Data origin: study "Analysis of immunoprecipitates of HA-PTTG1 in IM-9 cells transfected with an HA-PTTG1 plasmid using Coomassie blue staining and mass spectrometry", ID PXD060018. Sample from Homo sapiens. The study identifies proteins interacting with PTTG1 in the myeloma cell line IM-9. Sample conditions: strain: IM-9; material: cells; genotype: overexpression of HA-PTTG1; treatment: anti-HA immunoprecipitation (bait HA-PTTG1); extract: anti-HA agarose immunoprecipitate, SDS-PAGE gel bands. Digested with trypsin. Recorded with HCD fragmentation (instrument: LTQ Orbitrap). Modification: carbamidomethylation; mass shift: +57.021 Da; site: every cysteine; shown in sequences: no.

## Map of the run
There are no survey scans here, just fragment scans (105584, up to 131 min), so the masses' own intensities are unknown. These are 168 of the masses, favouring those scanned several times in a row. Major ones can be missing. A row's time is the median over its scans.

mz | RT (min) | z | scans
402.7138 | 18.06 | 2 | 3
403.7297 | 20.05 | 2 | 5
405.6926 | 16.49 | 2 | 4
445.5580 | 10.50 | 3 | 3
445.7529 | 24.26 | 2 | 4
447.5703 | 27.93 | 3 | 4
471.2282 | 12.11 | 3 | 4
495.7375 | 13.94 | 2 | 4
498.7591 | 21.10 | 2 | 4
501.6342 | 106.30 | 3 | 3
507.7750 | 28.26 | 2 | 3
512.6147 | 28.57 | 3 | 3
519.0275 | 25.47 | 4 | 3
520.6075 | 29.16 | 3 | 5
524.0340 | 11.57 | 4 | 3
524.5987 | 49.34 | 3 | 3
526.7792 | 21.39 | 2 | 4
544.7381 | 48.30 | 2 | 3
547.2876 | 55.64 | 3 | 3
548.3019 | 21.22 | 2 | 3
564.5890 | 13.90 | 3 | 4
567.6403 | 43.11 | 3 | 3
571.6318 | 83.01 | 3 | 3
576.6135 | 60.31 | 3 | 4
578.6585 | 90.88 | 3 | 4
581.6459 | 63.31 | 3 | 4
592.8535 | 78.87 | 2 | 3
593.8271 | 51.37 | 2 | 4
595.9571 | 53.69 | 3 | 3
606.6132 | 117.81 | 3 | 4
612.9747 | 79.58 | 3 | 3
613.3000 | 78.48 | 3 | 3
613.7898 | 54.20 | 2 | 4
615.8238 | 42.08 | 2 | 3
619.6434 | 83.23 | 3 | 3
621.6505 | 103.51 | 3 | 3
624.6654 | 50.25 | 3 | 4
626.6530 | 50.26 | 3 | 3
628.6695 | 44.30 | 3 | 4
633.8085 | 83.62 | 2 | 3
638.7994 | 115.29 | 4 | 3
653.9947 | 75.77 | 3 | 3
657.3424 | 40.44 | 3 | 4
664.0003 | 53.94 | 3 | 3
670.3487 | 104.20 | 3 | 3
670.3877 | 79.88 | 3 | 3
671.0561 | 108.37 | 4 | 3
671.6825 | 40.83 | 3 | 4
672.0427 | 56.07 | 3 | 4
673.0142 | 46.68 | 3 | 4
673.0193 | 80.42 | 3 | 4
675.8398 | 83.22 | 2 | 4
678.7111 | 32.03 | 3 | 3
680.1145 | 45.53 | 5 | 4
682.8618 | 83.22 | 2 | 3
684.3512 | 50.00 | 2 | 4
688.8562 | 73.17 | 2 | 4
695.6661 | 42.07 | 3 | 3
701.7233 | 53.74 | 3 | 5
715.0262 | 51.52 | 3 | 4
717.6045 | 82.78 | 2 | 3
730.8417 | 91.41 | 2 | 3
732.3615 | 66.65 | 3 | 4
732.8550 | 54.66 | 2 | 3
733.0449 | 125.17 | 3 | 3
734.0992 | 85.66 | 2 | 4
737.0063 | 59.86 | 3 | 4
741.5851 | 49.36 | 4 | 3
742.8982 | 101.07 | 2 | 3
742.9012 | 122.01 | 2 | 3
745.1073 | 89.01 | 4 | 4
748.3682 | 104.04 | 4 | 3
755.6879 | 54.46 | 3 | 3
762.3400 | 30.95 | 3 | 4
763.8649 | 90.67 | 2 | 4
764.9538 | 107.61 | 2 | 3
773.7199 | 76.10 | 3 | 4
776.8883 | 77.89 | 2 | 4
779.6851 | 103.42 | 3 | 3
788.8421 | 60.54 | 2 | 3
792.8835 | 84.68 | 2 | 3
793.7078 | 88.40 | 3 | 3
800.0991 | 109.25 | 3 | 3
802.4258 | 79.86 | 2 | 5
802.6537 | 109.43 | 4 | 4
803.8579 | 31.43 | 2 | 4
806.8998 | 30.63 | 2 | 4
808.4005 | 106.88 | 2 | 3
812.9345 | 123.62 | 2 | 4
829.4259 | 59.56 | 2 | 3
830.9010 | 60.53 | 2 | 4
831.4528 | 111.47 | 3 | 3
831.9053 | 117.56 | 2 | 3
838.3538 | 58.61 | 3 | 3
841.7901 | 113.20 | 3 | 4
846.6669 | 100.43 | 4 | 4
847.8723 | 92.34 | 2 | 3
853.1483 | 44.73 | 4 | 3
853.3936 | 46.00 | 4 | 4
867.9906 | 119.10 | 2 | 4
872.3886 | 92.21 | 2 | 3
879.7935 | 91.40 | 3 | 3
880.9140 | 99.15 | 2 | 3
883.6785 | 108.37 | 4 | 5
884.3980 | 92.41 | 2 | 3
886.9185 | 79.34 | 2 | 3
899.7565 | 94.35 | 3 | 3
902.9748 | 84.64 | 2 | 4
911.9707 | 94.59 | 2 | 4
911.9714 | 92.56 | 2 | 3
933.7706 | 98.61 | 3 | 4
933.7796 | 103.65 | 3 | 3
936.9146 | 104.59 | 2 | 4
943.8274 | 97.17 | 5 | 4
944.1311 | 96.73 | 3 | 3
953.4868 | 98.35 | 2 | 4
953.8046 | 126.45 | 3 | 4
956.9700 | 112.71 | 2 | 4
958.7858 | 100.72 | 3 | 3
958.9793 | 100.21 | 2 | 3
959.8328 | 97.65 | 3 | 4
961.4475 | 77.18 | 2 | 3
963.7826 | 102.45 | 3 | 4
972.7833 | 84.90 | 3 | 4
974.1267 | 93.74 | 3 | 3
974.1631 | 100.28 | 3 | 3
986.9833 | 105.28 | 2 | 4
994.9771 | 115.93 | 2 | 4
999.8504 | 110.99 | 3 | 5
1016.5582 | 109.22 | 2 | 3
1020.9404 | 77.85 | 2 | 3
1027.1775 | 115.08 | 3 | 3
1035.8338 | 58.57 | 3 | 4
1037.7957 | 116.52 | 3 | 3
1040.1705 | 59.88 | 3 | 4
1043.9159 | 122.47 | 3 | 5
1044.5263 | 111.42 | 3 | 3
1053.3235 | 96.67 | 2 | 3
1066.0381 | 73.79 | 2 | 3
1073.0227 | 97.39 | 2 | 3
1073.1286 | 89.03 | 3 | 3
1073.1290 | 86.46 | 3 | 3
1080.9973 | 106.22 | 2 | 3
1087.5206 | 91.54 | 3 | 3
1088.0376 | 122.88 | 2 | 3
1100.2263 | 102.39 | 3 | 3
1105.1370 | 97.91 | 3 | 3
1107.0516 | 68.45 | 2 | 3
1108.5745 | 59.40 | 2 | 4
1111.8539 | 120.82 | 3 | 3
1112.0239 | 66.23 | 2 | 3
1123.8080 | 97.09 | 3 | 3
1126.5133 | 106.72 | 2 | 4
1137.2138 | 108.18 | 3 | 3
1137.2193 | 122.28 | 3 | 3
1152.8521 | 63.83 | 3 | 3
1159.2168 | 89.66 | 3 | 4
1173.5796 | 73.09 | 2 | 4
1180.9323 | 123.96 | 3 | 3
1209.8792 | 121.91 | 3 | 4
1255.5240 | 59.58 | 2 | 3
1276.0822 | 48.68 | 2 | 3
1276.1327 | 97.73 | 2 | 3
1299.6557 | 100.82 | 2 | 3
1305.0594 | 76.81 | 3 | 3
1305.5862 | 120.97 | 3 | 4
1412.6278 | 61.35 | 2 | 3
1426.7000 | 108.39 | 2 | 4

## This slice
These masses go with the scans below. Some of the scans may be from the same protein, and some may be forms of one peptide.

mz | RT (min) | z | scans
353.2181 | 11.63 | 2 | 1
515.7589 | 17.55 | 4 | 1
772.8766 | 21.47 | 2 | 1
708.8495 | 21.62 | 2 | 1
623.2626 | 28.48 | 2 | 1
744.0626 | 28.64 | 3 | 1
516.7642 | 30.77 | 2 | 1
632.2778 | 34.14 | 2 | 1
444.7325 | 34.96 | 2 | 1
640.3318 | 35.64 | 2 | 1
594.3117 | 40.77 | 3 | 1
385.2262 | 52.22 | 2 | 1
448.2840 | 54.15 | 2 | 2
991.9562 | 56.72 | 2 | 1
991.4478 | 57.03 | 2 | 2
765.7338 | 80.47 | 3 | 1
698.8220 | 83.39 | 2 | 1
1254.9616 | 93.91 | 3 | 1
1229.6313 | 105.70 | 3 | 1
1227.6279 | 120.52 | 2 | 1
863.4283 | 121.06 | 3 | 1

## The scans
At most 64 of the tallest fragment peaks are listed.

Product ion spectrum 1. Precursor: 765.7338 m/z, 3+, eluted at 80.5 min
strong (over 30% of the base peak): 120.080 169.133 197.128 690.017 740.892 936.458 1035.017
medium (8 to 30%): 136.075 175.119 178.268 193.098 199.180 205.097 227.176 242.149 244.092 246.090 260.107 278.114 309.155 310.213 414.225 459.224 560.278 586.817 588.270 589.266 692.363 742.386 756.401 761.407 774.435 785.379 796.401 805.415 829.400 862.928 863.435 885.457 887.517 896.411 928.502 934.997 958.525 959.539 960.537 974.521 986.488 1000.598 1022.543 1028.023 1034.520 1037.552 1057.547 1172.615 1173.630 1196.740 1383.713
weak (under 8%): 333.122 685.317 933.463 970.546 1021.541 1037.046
Putative peptide: no confident match

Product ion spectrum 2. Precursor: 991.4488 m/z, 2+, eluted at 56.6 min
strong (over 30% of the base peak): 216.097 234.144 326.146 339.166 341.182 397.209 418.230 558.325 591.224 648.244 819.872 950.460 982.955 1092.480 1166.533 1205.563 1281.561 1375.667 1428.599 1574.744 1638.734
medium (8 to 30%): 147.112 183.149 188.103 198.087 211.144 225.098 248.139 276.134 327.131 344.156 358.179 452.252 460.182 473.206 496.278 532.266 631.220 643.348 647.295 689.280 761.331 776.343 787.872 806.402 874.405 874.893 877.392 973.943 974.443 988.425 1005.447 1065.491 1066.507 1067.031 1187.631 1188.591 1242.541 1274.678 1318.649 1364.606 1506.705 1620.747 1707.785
Putative peptide: (pyro)-QFSNM(ox)GLLSQTEDNPSSK (firm)
Source protein: Trinucleotide repeat-containing gene 6B protein (TNRC6B, Q9UPQ9)
Marked peaks: {"y1": 147.112, "y2": 234.144, "y4": 418.230, "y5": 532.266, "y6": 647.295, "y7": 776.343, "y8": 877.392, "y9": 1005.447, "y10": 1092.480, "y11": 1205.563, "y12": 1318.649, "y13": 1375.667, "b4": 460.182, "y9-NH3": 988.425, "DNP internal": 327.131}

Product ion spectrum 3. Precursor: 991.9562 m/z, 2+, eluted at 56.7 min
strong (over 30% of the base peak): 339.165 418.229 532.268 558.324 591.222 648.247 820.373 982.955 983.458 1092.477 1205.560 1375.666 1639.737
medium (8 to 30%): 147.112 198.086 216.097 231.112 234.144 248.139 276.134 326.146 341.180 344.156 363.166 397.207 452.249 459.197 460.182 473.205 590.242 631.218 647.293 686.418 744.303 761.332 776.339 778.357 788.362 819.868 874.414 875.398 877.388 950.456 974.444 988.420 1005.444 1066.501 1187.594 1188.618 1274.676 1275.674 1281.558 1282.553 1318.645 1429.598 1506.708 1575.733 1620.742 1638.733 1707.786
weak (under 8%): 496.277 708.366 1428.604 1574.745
Against scan 2, the neutral mass is about 1.01 Da heavier. The peaks in common include that scan's y6, y7, y8, y9, y10, y11, y12 and y13.
Putative peptide: QFSNMGLLSQTEDNPSSK (firm)
Source protein: Trinucleotide repeat-containing gene 6B protein (TNRC6B, Q9UPQ9)
Marked peaks: {"y1": 147.112, "y2": 234.144, "y4": 418.229, "y5": 532.268, "y6": 647.293, "y7": 776.339, "y8": 877.388, "y9": 1005.444, "y10": 1092.477, "y11": 1205.560, "y12": 1318.645, "y13": 1375.666, "y14": 1506.708, "y15": 1620.742, "y16": 1707.786, "b2": 276.134, "b3": 363.166, "b7": 778.357, "y9-NH3": 988.420, "b4-H2O": 459.197, "b4-NH3": 460.182, "b5-H2O": 590.242, "b5-NH3": 591.222, "b6-NH3": 648.247, "b7-NH3": 761.332, "b8-NH3": 874.414, "a2": 248.139, "parent-H2O²⁺": 982.955, "SQ-H2O internal": 198.086, "SQ internal": 216.097, "parent-H2O²⁺ isotope": 983.458}

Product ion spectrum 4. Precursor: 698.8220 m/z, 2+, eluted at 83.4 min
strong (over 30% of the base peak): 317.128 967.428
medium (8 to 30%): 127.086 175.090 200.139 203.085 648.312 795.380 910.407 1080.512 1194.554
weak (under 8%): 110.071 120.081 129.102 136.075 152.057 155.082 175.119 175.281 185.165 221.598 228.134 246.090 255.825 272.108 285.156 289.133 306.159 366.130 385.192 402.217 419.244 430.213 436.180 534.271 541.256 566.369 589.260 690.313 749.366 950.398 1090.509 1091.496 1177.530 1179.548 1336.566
Putative peptide: AMNLGDFNDIMR (firm)
Source protein: Trinucleotide repeat-containing gene 6B protein (TNRC6B, Q9UPQ9)
Marked peaks: {"y1": 175.119, "y2": 306.159, "y3": 419.244, "y4": 534.271, "y5": 648.312, "y6": 795.380, "y7": 910.407, "y8": 967.428, "y9": 1080.512, "y10": 1194.554, "b2": 203.085, "b3": 317.128, "b4": 430.213, "y3-NH3": 402.217, "y8-NH3": 950.398, "y10-NH3": 1177.530, "a2": 175.090, "a3": 289.133, "parent-NH3²⁺": 690.313, "NL-CO internal": 200.139, "NL internal": 228.134, "MN internal": 246.090, "NLG internal": 285.156, "F immonium": 120.081}

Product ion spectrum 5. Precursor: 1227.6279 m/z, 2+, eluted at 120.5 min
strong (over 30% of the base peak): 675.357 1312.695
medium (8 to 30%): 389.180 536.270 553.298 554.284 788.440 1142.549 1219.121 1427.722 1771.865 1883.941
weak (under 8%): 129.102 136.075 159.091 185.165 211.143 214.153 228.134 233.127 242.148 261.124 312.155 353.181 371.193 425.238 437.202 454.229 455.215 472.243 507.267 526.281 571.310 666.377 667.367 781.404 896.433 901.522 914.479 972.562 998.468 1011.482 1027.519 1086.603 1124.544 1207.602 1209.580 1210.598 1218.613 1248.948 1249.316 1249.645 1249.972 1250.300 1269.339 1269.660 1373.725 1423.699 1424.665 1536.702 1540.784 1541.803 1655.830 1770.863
Putative peptide: QLETVLDDLDPENALLPAGFRQ (firm)
Source protein: Tropomodulin-3 (TMOD3, Q9NYL9)
Marked peaks: {"y4": 507.267, "y6": 675.357, "y7": 788.440, "y8": 901.522, "y9": 972.562, "y10": 1086.603, "y12": 1312.695, "y13": 1427.722, "y14": 1540.784, "y15": 1655.830, "y16": 1770.863, "y17": 1883.941, "b2": 242.148, "b3": 371.193, "b4": 472.243, "b5": 571.310, "b9": 1027.519, "b10": 1142.549, "b3-H2O": 353.181, "b4-H2O": 454.229, "b4-NH3": 455.215, "b5-H2O": 553.298, "b5-NH3": 554.284, "b6-H2O": 666.377, "b6-NH3": 667.367, "b7-H2O": 781.404, "b8-H2O": 896.433, "b10-H2O": 1124.544, "b14-NH3": 1536.702, "a2": 214.153, "parent-H2O²⁺": 1218.613, "parent-NH3²⁺": 1219.121, "LP internal": 211.143, "y16 isotope": 1771.865}

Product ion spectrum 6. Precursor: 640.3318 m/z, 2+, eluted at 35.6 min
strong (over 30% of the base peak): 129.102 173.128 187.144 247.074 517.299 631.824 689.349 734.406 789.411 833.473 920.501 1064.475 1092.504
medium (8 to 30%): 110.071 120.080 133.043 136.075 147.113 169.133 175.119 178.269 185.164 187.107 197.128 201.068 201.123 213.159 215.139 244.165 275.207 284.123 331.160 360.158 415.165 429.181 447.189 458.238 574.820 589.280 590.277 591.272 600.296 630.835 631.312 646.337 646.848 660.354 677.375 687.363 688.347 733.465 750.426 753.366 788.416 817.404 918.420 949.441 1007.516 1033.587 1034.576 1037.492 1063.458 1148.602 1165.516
Putative peptide: MDLSVGSLSDKK (firm)
Source protein: Trinucleotide repeat-containing gene 6B protein (TNRC6B, Q9UPQ9)
Marked peaks: {"y1": 147.113, "y2": 275.207, "y6": 677.375, "y7": 734.406, "y8": 833.473, "y9": 920.501, "y10": 1033.587, "y10²⁺": 517.299, "y11": 1148.602, "y11²⁺": 574.820, "b2": 247.074, "b3": 360.158, "b4": 447.189, "y1-H2O": 129.102, "y6-NH3": 660.354, "b4-H2O": 429.181, "parent-NH3²⁺": 631.824, "SDK internal": 331.160}

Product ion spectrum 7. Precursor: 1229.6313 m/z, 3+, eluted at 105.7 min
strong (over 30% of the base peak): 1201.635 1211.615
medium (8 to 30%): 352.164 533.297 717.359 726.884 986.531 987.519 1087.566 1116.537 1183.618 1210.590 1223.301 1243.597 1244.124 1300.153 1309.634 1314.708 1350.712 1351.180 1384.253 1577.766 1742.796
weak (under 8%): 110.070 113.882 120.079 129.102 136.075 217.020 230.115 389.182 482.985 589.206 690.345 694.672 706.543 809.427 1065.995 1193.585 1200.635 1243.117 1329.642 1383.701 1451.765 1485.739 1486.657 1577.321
Putative peptide: LASASTWSDGGSVRPSYWLVLHNLTPQIDGSTLR via the M+2 peak (tentative)
Source protein: Trinucleotide repeat-containing gene 6B protein (TNRC6B, Q9UPQ9), if the peptide is right
Marked peaks: {"y5": 533.297, "y9": 986.531, "y10": 1087.566, "y12": 1314.708, "y13": 1451.765, "b7": 717.359, "b23²⁺": 1243.117, "y11-NH3": 1183.618, "parent-NH3³⁺": 1223.301, "ASA internal": 230.115, "H immonium": 110.070, "Y immonium": 136.075}

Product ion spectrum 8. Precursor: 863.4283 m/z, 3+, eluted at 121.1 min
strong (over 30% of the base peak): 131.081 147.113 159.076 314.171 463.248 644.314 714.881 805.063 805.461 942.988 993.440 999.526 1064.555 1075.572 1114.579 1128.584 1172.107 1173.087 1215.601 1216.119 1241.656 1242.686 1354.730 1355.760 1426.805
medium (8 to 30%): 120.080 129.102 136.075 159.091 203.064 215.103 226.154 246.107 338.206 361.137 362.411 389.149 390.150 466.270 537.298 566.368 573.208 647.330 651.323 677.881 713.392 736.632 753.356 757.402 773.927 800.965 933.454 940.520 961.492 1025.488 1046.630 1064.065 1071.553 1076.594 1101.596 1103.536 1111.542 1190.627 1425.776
Putative peptide: SASDTELCDLAAILGMHNLITNTK (firm)
Source protein: Tropomodulin-3 (TMOD3, Q9NYL9)
Marked peaks: {"y1": 147.113, "y4": 463.248, "y8": 940.520, "y9": 1071.553, "y10": 1128.584, "y11": 1241.656, "y12": 1354.730, "y12²⁺": 677.881, "y13": 1425.776, "y13²⁺": 713.392, "y15²⁺": 805.461, "y17²⁺": 942.988, "y18²⁺": 999.526, "y19²⁺": 1064.065, "y20²⁺": 1114.579, "y21²⁺": 1172.107, "y22²⁺": 1215.601, "b2": 159.076, "b3": 246.107, "b4": 361.137, "y1-H2O": 129.102, "y10-NH3": 1111.542, "b6-H2O": 573.208, "a2": 131.081, "SD internal": 203.064, "LCD internal": 389.149}

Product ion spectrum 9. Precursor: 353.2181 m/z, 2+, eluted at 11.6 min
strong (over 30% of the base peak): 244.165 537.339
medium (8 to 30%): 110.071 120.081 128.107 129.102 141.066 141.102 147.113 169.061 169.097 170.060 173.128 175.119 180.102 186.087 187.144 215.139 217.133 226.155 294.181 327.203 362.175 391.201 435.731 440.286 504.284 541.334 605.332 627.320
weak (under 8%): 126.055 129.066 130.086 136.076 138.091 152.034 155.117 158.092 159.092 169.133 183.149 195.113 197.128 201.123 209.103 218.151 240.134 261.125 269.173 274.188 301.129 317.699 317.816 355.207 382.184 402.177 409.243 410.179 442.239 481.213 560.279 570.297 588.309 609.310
Putative peptide: APPPVPK (good)
Source protein: Disks large-associated protein 1 (DLGAP1, O14490)
Marked peaks: {"y1": 147.113, "y2": 244.165, "y4": 440.286, "y5": 537.339, "y5²⁺": 269.173, "y6²⁺": 317.699, "b2": 169.097, "y1-H2O": 129.102, "y1-NH3": 130.086, "y2-H2O": 226.155, "a2": 141.102, "PPV internal": 294.181}

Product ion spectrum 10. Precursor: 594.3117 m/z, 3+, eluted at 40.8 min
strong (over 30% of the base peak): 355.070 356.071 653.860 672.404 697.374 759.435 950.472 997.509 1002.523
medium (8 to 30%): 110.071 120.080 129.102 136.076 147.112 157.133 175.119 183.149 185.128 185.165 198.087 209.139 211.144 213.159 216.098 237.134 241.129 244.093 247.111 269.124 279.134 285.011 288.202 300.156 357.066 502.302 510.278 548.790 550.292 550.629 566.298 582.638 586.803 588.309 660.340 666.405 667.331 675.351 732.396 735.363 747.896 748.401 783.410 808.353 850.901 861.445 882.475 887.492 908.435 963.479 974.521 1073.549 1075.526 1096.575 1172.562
Putative peptide: GGTATSPIVDTDHQLLR (firm)
Source protein: Trinucleotide repeat-containing gene 6B protein (TNRC6B, Q9UPQ9)
Marked peaks: {"y1": 175.119, "y2": 288.202, "y5": 666.405, "y7": 882.475, "y8": 997.509, "y9": 1096.575, "y9²⁺": 548.790, "y11²⁺": 653.860, "y12²⁺": 697.374, "y13²⁺": 747.896, "y14²⁺": 783.410, "b3": 216.098, "b3-H2O": 198.087, "b4-H2O": 269.124, "parent-H2O³⁺": 588.309, "H immonium": 110.071, "y13²⁺ isotope": 748.401}

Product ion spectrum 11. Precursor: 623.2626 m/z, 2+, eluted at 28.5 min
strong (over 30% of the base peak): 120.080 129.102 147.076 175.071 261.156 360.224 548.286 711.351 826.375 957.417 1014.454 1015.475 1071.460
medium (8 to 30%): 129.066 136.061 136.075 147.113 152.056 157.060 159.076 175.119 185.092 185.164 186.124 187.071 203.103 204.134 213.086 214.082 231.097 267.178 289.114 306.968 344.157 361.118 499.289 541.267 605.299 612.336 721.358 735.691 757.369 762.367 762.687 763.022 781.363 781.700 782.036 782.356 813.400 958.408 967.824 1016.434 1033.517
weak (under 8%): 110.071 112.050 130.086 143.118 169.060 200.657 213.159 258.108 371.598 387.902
Putative peptide: SSGGMDYGMVGGK (firm)
Source protein: Trinucleotide repeat-containing gene 6B protein (TNRC6B, Q9UPQ9)
Marked peaks: {"y1": 147.113, "y2": 204.134, "y3": 261.156, "y4": 360.224, "y6": 548.286, "y7": 711.351, "y8": 826.375, "y9": 957.417, "y11": 1071.460, "b2": 175.071, "b4": 289.114, "y1-H2O": 129.102, "y1-NH3": 130.086, "y2-H2O": 186.124, "b2-H2O": 157.060, "b3-H2O": 214.082, "a2": 147.076, "GGMD internal": 361.118, "Y immonium": 136.075}

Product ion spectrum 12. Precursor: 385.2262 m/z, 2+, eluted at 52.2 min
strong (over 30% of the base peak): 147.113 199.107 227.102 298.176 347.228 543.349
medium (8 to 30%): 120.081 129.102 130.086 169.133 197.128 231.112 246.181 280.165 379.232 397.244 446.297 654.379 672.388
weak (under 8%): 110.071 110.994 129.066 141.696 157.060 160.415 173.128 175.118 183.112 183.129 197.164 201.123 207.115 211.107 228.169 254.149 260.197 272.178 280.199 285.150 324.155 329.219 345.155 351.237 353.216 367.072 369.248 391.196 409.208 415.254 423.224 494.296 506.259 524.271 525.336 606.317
Putative peptide: PEPVTVK (firm)
Marked peaks: {"y1": 147.113, "y2": 246.181, "y3": 347.228, "y4": 446.297, "y5": 543.349, "y5²⁺": 272.178, "y6": 672.388, "b2": 227.102, "b3": 324.155, "b4": 423.224, "b5": 524.271, "y1-H2O": 129.102, "y1-NH3": 130.086, "y2-H2O": 228.169, "y3-H2O": 329.219, "y5-H2O": 525.336, "y6-H2O": 654.379, "b5-H2O": 506.259, "a2": 199.107, "PV-CO internal": 169.133, "VT-CO internal": 173.128, "VT-H2O internal": 183.112, "PV internal": 197.128, "VT internal": 201.123, "PVT-H2O internal": 280.165, "PVT internal": 298.176, "PVTV internal": 397.244}

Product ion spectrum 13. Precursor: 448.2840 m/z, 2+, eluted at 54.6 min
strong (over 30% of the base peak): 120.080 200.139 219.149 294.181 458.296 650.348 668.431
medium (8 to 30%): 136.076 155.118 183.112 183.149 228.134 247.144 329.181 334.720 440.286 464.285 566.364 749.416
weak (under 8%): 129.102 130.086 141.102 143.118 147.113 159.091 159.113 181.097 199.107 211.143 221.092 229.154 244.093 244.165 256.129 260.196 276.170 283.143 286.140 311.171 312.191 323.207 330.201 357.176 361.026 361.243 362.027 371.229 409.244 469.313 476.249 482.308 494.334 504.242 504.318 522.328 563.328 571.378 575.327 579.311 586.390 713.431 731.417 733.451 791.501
Putative peptide: NIPIPTLK (firm)
Source protein: Tropomodulin-3 (TMOD3, Q9NYL9) (or a close relative)
Marked peaks: {"y1": 147.113, "y2": 260.196, "y3": 361.243, "y4": 458.296, "y5": 571.378, "y6": 668.431, "y6²⁺": 334.720, "b2": 228.134, "y1-H2O": 129.102, "y1-NH3": 130.086, "y4-H2O": 440.286, "a2": 200.139, "IPT-H2O internal": 294.181, "IPT internal": 312.191, "PIPT internal": 409.244, "PIPTL internal": 522.328}

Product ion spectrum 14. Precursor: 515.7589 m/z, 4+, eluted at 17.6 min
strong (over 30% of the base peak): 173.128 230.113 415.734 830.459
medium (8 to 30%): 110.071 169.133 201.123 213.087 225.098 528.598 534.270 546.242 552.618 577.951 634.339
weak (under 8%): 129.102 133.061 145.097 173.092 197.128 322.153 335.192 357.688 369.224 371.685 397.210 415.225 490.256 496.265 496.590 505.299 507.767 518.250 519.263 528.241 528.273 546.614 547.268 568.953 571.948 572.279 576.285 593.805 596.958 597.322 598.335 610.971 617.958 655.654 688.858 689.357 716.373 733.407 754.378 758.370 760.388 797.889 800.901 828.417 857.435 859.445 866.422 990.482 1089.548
Putative peptide: HSPSHPVGPKPHLDNMVPN (firm)
Source protein: Trinucleotide repeat-containing gene 6B protein (TNRC6B, Q9UPQ9)
Marked peaks: {"y1": 133.061, "y2": 230.113, "b2": 225.098, "b3": 322.153, "b5": 546.242, "b7²⁺": 371.685, "b15²⁺": 800.901, "b15³⁺": 534.270, "b16²⁺": 866.422, "b16³⁺": 577.951, "b17³⁺": 610.971, "y2-NH3": 213.087, "a5": 518.250, "H immonium": 110.071}

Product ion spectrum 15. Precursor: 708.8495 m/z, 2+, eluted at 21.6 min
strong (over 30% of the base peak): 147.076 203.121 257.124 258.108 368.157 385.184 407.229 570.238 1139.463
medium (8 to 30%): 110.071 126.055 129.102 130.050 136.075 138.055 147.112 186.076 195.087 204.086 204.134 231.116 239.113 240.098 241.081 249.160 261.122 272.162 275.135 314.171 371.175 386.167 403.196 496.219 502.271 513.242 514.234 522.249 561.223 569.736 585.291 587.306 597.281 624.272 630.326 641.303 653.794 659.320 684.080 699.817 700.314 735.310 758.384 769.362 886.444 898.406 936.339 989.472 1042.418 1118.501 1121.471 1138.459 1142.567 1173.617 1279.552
Putative peptide: MVSALQQQQQQQ (firm)
Source protein: Trinucleotide repeat-containing gene 6B protein (TNRC6B, Q9UPQ9)
Marked peaks: {"y1": 147.076, "y2": 275.135, "y3": 403.196, "y5": 659.320, "b2": 231.116, "b5": 502.271, "b6": 630.326, "b7": 758.384, "b8": 886.444, "b10": 1142.567, "y1-NH3": 130.050, "y2-H2O": 257.124, "y2-NH3": 258.108, "y3-H2O": 385.184, "y3-NH3": 386.167, "y4-H2O": 513.242, "y4-NH3": 514.234, "y7-NH3": 898.406, "b4-H2O": 371.175, "a2": 203.121, "SAL internal": 272.162}

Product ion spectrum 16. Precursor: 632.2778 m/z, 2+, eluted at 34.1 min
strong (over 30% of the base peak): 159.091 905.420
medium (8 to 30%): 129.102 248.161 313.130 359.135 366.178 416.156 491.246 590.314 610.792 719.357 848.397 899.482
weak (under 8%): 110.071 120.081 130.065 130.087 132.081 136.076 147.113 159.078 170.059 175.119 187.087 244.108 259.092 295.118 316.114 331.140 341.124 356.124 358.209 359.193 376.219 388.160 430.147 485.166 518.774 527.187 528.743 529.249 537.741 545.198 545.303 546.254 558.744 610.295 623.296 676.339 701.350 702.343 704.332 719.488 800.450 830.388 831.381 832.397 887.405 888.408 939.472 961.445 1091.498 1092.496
Putative peptide: N(deam)GWGEEVDQTK (firm)
Source protein: Trinucleotide repeat-containing gene 6B protein (TNRC6B, Q9UPQ9)
Marked peaks: {"y1": 147.113, "y2": 248.161, "y3": 376.219, "y4": 491.246, "y5": 590.314, "y6": 719.357, "y7": 848.397, "y8": 905.420, "y9": 1091.498, "y9²⁺": 546.254, "b3": 359.135, "b4": 416.156, "b5": 545.198, "y1-H2O": 129.102, "y1-NH3": 130.087, "y3-H2O": 358.209, "y3-NH3": 359.193, "y6-H2O": 701.350, "y7-H2O": 830.388, "y8-H2O": 887.405, "y9-NH3²⁺": 537.741, "b3-H2O": 341.124, "b5-H2O": 527.187, "a3": 331.140, "a4": 388.160, "GW internal": 244.108, "EE internal": 259.092, "GEE internal": 316.114, "W immonium": 159.091, "y8-H2O isotope": 888.408, "y9 isotope": 1092.496}

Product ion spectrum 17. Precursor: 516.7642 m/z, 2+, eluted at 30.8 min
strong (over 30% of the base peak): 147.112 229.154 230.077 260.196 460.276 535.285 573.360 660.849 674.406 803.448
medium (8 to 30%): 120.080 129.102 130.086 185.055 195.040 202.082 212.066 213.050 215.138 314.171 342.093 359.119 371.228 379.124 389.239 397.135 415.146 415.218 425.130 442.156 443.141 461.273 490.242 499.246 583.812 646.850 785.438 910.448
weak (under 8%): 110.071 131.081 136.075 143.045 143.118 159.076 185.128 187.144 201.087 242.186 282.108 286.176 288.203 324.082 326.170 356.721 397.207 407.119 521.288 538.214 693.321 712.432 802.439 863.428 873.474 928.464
Putative peptide: DNETLAELK (firm)
Source protein: Tropomodulin-3 (TMOD3, Q9NYL9)
Marked peaks: {"y1": 147.112, "y2": 260.196, "y3": 389.239, "y4": 460.276, "y5": 573.360, "y6": 674.406, "y7": 803.448, "b2": 230.077, "b3": 359.119, "y1-H2O": 129.102, "y1-NH3": 130.086, "y2-H2O": 242.186, "y3-H2O": 371.228, "y7-H2O": 785.438, "b2-H2O": 212.066, "b2-NH3": 213.050, "b3-NH3": 342.093, "b4-H2O": 442.156, "b4-NH3": 443.141, "a2": 202.082, "LA internal": 185.128, "TL-CO internal": 187.144, "AE internal": 201.087, "TL internal": 215.138, "TLA internal": 286.176, "LAE internal": 314.171, "ETLA internal": 415.218}

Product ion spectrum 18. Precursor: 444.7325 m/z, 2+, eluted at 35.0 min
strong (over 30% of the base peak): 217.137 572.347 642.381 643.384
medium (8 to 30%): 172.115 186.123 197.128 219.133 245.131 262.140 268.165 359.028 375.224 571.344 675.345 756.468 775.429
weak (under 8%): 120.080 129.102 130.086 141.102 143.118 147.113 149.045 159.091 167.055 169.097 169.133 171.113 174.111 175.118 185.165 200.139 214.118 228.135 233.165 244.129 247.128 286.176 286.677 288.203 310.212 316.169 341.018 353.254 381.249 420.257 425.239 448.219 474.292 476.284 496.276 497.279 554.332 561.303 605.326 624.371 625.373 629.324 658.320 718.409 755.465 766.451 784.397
Putative peptide: NVNLWDK (good)
Source protein: Trinucleotide repeat-containing gene 6B protein (TNRC6B, Q9UPQ9)
Marked peaks: {"y1": 147.113, "y2": 262.140, "y3": 448.219, "y4": 561.303, "y5": 675.345, "b2": 214.118, "y1-H2O": 129.102, "y1-NH3": 130.086, "y2-H2O": 244.129, "y5-NH3": 658.320, "a2": 186.123, "W immonium": 159.091}

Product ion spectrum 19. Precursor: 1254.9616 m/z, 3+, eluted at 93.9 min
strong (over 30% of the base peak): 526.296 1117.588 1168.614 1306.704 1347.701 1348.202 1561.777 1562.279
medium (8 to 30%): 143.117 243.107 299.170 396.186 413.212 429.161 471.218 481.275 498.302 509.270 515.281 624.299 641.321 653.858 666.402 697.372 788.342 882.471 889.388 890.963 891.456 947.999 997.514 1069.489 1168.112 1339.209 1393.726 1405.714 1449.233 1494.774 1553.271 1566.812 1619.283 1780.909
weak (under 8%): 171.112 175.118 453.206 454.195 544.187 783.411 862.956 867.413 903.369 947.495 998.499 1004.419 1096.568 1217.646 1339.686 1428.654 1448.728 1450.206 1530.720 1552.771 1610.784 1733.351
Relative to scan 10, the neutral mass is about 1981.95 Da heavier. Shared peaks include scan 10's y1, y5, y7, y9, y11²⁺, y12²⁺ and y14²⁺.
Putative peptide: GIQNIDPESDPYVTPGSVLGGTATSPIVDTDHQLLR (firm)
Source protein: Trinucleotide repeat-containing gene 6B protein (TNRC6B, Q9UPQ9)
Marked peaks: {"y1": 175.118, "y5": 666.402, "y7": 882.471, "y9": 1096.568, "y11": 1306.704, "y11²⁺": 653.858, "y12": 1393.726, "y12²⁺": 697.372, "y13": 1494.774, "y14²⁺": 783.411, "y17": 1780.909, "y17²⁺": 890.963, "y18²⁺": 947.495, "y22²⁺": 1117.588, "y23²⁺": 1168.112, "y24²⁺": 1217.646, "y26²⁺": 1347.701, "y28²⁺": 1448.728, "y30²⁺": 1561.777, "y31²⁺": 1619.283, "b2": 171.112, "b3": 299.170, "b4": 413.212, "b5": 526.296, "b6": 641.321, "b8": 867.413, "b13": 1428.654, "y30-H2O²⁺": 1552.771, "y30-NH3²⁺": 1553.271, "y31-NH3²⁺": 1610.784, "b4-NH3": 396.186, "b5-NH3": 509.270, "b6-NH3": 624.299, "a2": 143.117, "a5": 498.302, "QN internal": 243.107, "DPES internal": 429.161, "QNID internal": 471.218, "y18²⁺ isotope": 947.999, "y23²⁺ isotope": 1168.614, "y26²⁺ isotope": 1348.202, "y28²⁺ isotope": 1449.233, "y30²⁺ isotope": 1562.279}

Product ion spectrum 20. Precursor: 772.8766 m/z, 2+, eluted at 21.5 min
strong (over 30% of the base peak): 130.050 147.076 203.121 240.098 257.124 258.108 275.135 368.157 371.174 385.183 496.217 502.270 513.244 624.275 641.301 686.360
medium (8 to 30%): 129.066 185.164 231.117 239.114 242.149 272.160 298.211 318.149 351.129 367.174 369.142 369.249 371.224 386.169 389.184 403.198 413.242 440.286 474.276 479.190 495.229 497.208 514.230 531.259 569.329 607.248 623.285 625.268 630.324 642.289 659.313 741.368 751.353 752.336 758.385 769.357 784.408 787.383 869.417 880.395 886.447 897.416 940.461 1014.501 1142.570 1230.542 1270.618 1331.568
Relative to scan 15, this peptide measures about 128.05 Da heavier. Recurring here: scan 15's b6, b7, b8, b10, y1, y2, y3 and y5.
Putative peptide: MVSALQQQQQQQQ (firm)
Source protein: Trinucleotide repeat-containing gene 6B protein (TNRC6B, Q9UPQ9)
Marked peaks: {"y1": 147.076, "y2": 275.135, "y3": 403.198, "y4": 531.259, "y5": 659.313, "y6": 787.383, "b2": 231.117, "b3": 318.149, "b4": 389.184, "b5": 502.270, "b6": 630.324, "b7": 758.385, "b8": 886.447, "b9": 1014.501, "b10": 1142.570, "b11": 1270.618, "y1-H2O": 129.066, "y1-NH3": 130.050, "y2-H2O": 257.124, "y2-NH3": 258.108, "y3-H2O": 385.183, "y3-NH3": 386.169, "y4-H2O": 513.244, "y4-NH3": 514.230, "y5-NH3": 642.289, "b4-H2O": 371.174, "b7-NH3": 741.368, "b8-NH3": 869.417, "a2": 203.121, "a5": 474.276, "LQ internal": 242.149, "SAL internal": 272.160}

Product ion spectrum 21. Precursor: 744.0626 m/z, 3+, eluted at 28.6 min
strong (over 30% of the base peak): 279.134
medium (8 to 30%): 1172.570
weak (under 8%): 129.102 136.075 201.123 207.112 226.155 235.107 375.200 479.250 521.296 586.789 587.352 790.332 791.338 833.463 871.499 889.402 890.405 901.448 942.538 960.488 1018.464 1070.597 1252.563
Putative peptide: RPPPGLTNPKPSSPWSSTAPR (tentative)
Source protein: Trinucleotide repeat-containing gene 6B protein (TNRC6B, Q9UPQ9), if the peptide is right
Marked peaks: {"y8": 901.448, "y11": 1172.570, "y11²⁺": 586.789, "b8": 833.463, "b10-NH3²⁺": 521.296}

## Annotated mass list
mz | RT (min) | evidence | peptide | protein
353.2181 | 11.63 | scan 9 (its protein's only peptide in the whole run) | APPPVPK | DLGAP1 (rests on one peptide)
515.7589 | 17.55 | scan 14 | HSPSHPVGPKPHLDNMVPN | TNRC6B
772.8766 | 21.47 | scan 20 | MVSALQQQQQQQQ | TNRC6B
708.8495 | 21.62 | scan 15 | MVSALQQQQQQQ | TNRC6B
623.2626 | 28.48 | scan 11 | SSGGMDYGMVGGK | TNRC6B
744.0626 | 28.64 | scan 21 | RPPPGLTNPKPSSPWSSTAPR (uncertain) | TNRC6B, if the peptide is right
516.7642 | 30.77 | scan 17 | DNETLAELK | TMOD3
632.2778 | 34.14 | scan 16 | N(deam)GWGEEVDQTK | TNRC6B
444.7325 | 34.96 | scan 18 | NVNLWDK | TNRC6B
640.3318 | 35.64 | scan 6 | MDLSVGSLSDKK | TNRC6B
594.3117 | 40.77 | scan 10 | GGTATSPIVDTDHQLLR | TNRC6B
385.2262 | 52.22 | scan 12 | PEPVTVK | -
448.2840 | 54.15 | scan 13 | NIPIPTLK | TMOD3 (or a close relative)
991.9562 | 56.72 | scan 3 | QFSNMGLLSQTEDNPSSK | TNRC6B
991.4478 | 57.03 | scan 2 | (pyro)-QFSNM(ox)GLLSQTEDNPSSK | TNRC6B
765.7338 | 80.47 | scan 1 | unknown | -
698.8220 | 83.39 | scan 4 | AMNLGDFNDIMR | TNRC6B
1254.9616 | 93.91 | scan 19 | GIQNIDPESDPYVTPGSVLGGTATSPIVDTDHQLLR | TNRC6B
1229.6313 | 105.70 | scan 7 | LASASTWSDGGSVRPSYWLVLHNLTPQIDGSTLR via the M+2 peak (uncertain) | TNRC6B, if the peptide is right
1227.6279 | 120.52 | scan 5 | QLETVLDDLDPENALLPAGFRQ | TMOD3
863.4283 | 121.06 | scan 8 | SASDTELCDLAAILGMHNLITNTK | TMOD3

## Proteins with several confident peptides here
- Scans 2, 3, 4, 6, 10, 11, 14, 15, 16, 18, 19 and 20: 11 peptides of Trinucleotide repeat-containing gene 6B protein (TNRC6B, Q9UPQ9). These scans cover residues 747-757, 906-912, 1065-1094, 1101-1112, 1316-1328, 1335-1353, 1376-1388 and 1488-1523 of its 1833 residues. Scans 7 and 21 may belong here too.
- Scans 5, 8, 13 and 17: 4 peptides of Tropomodulin-3 (TMOD3, Q9NYL9). These scans cover residues 31-52, 125-148, 210-217 and 281-289 of its 352 residues. 1 of the peptides could also come from a close relative.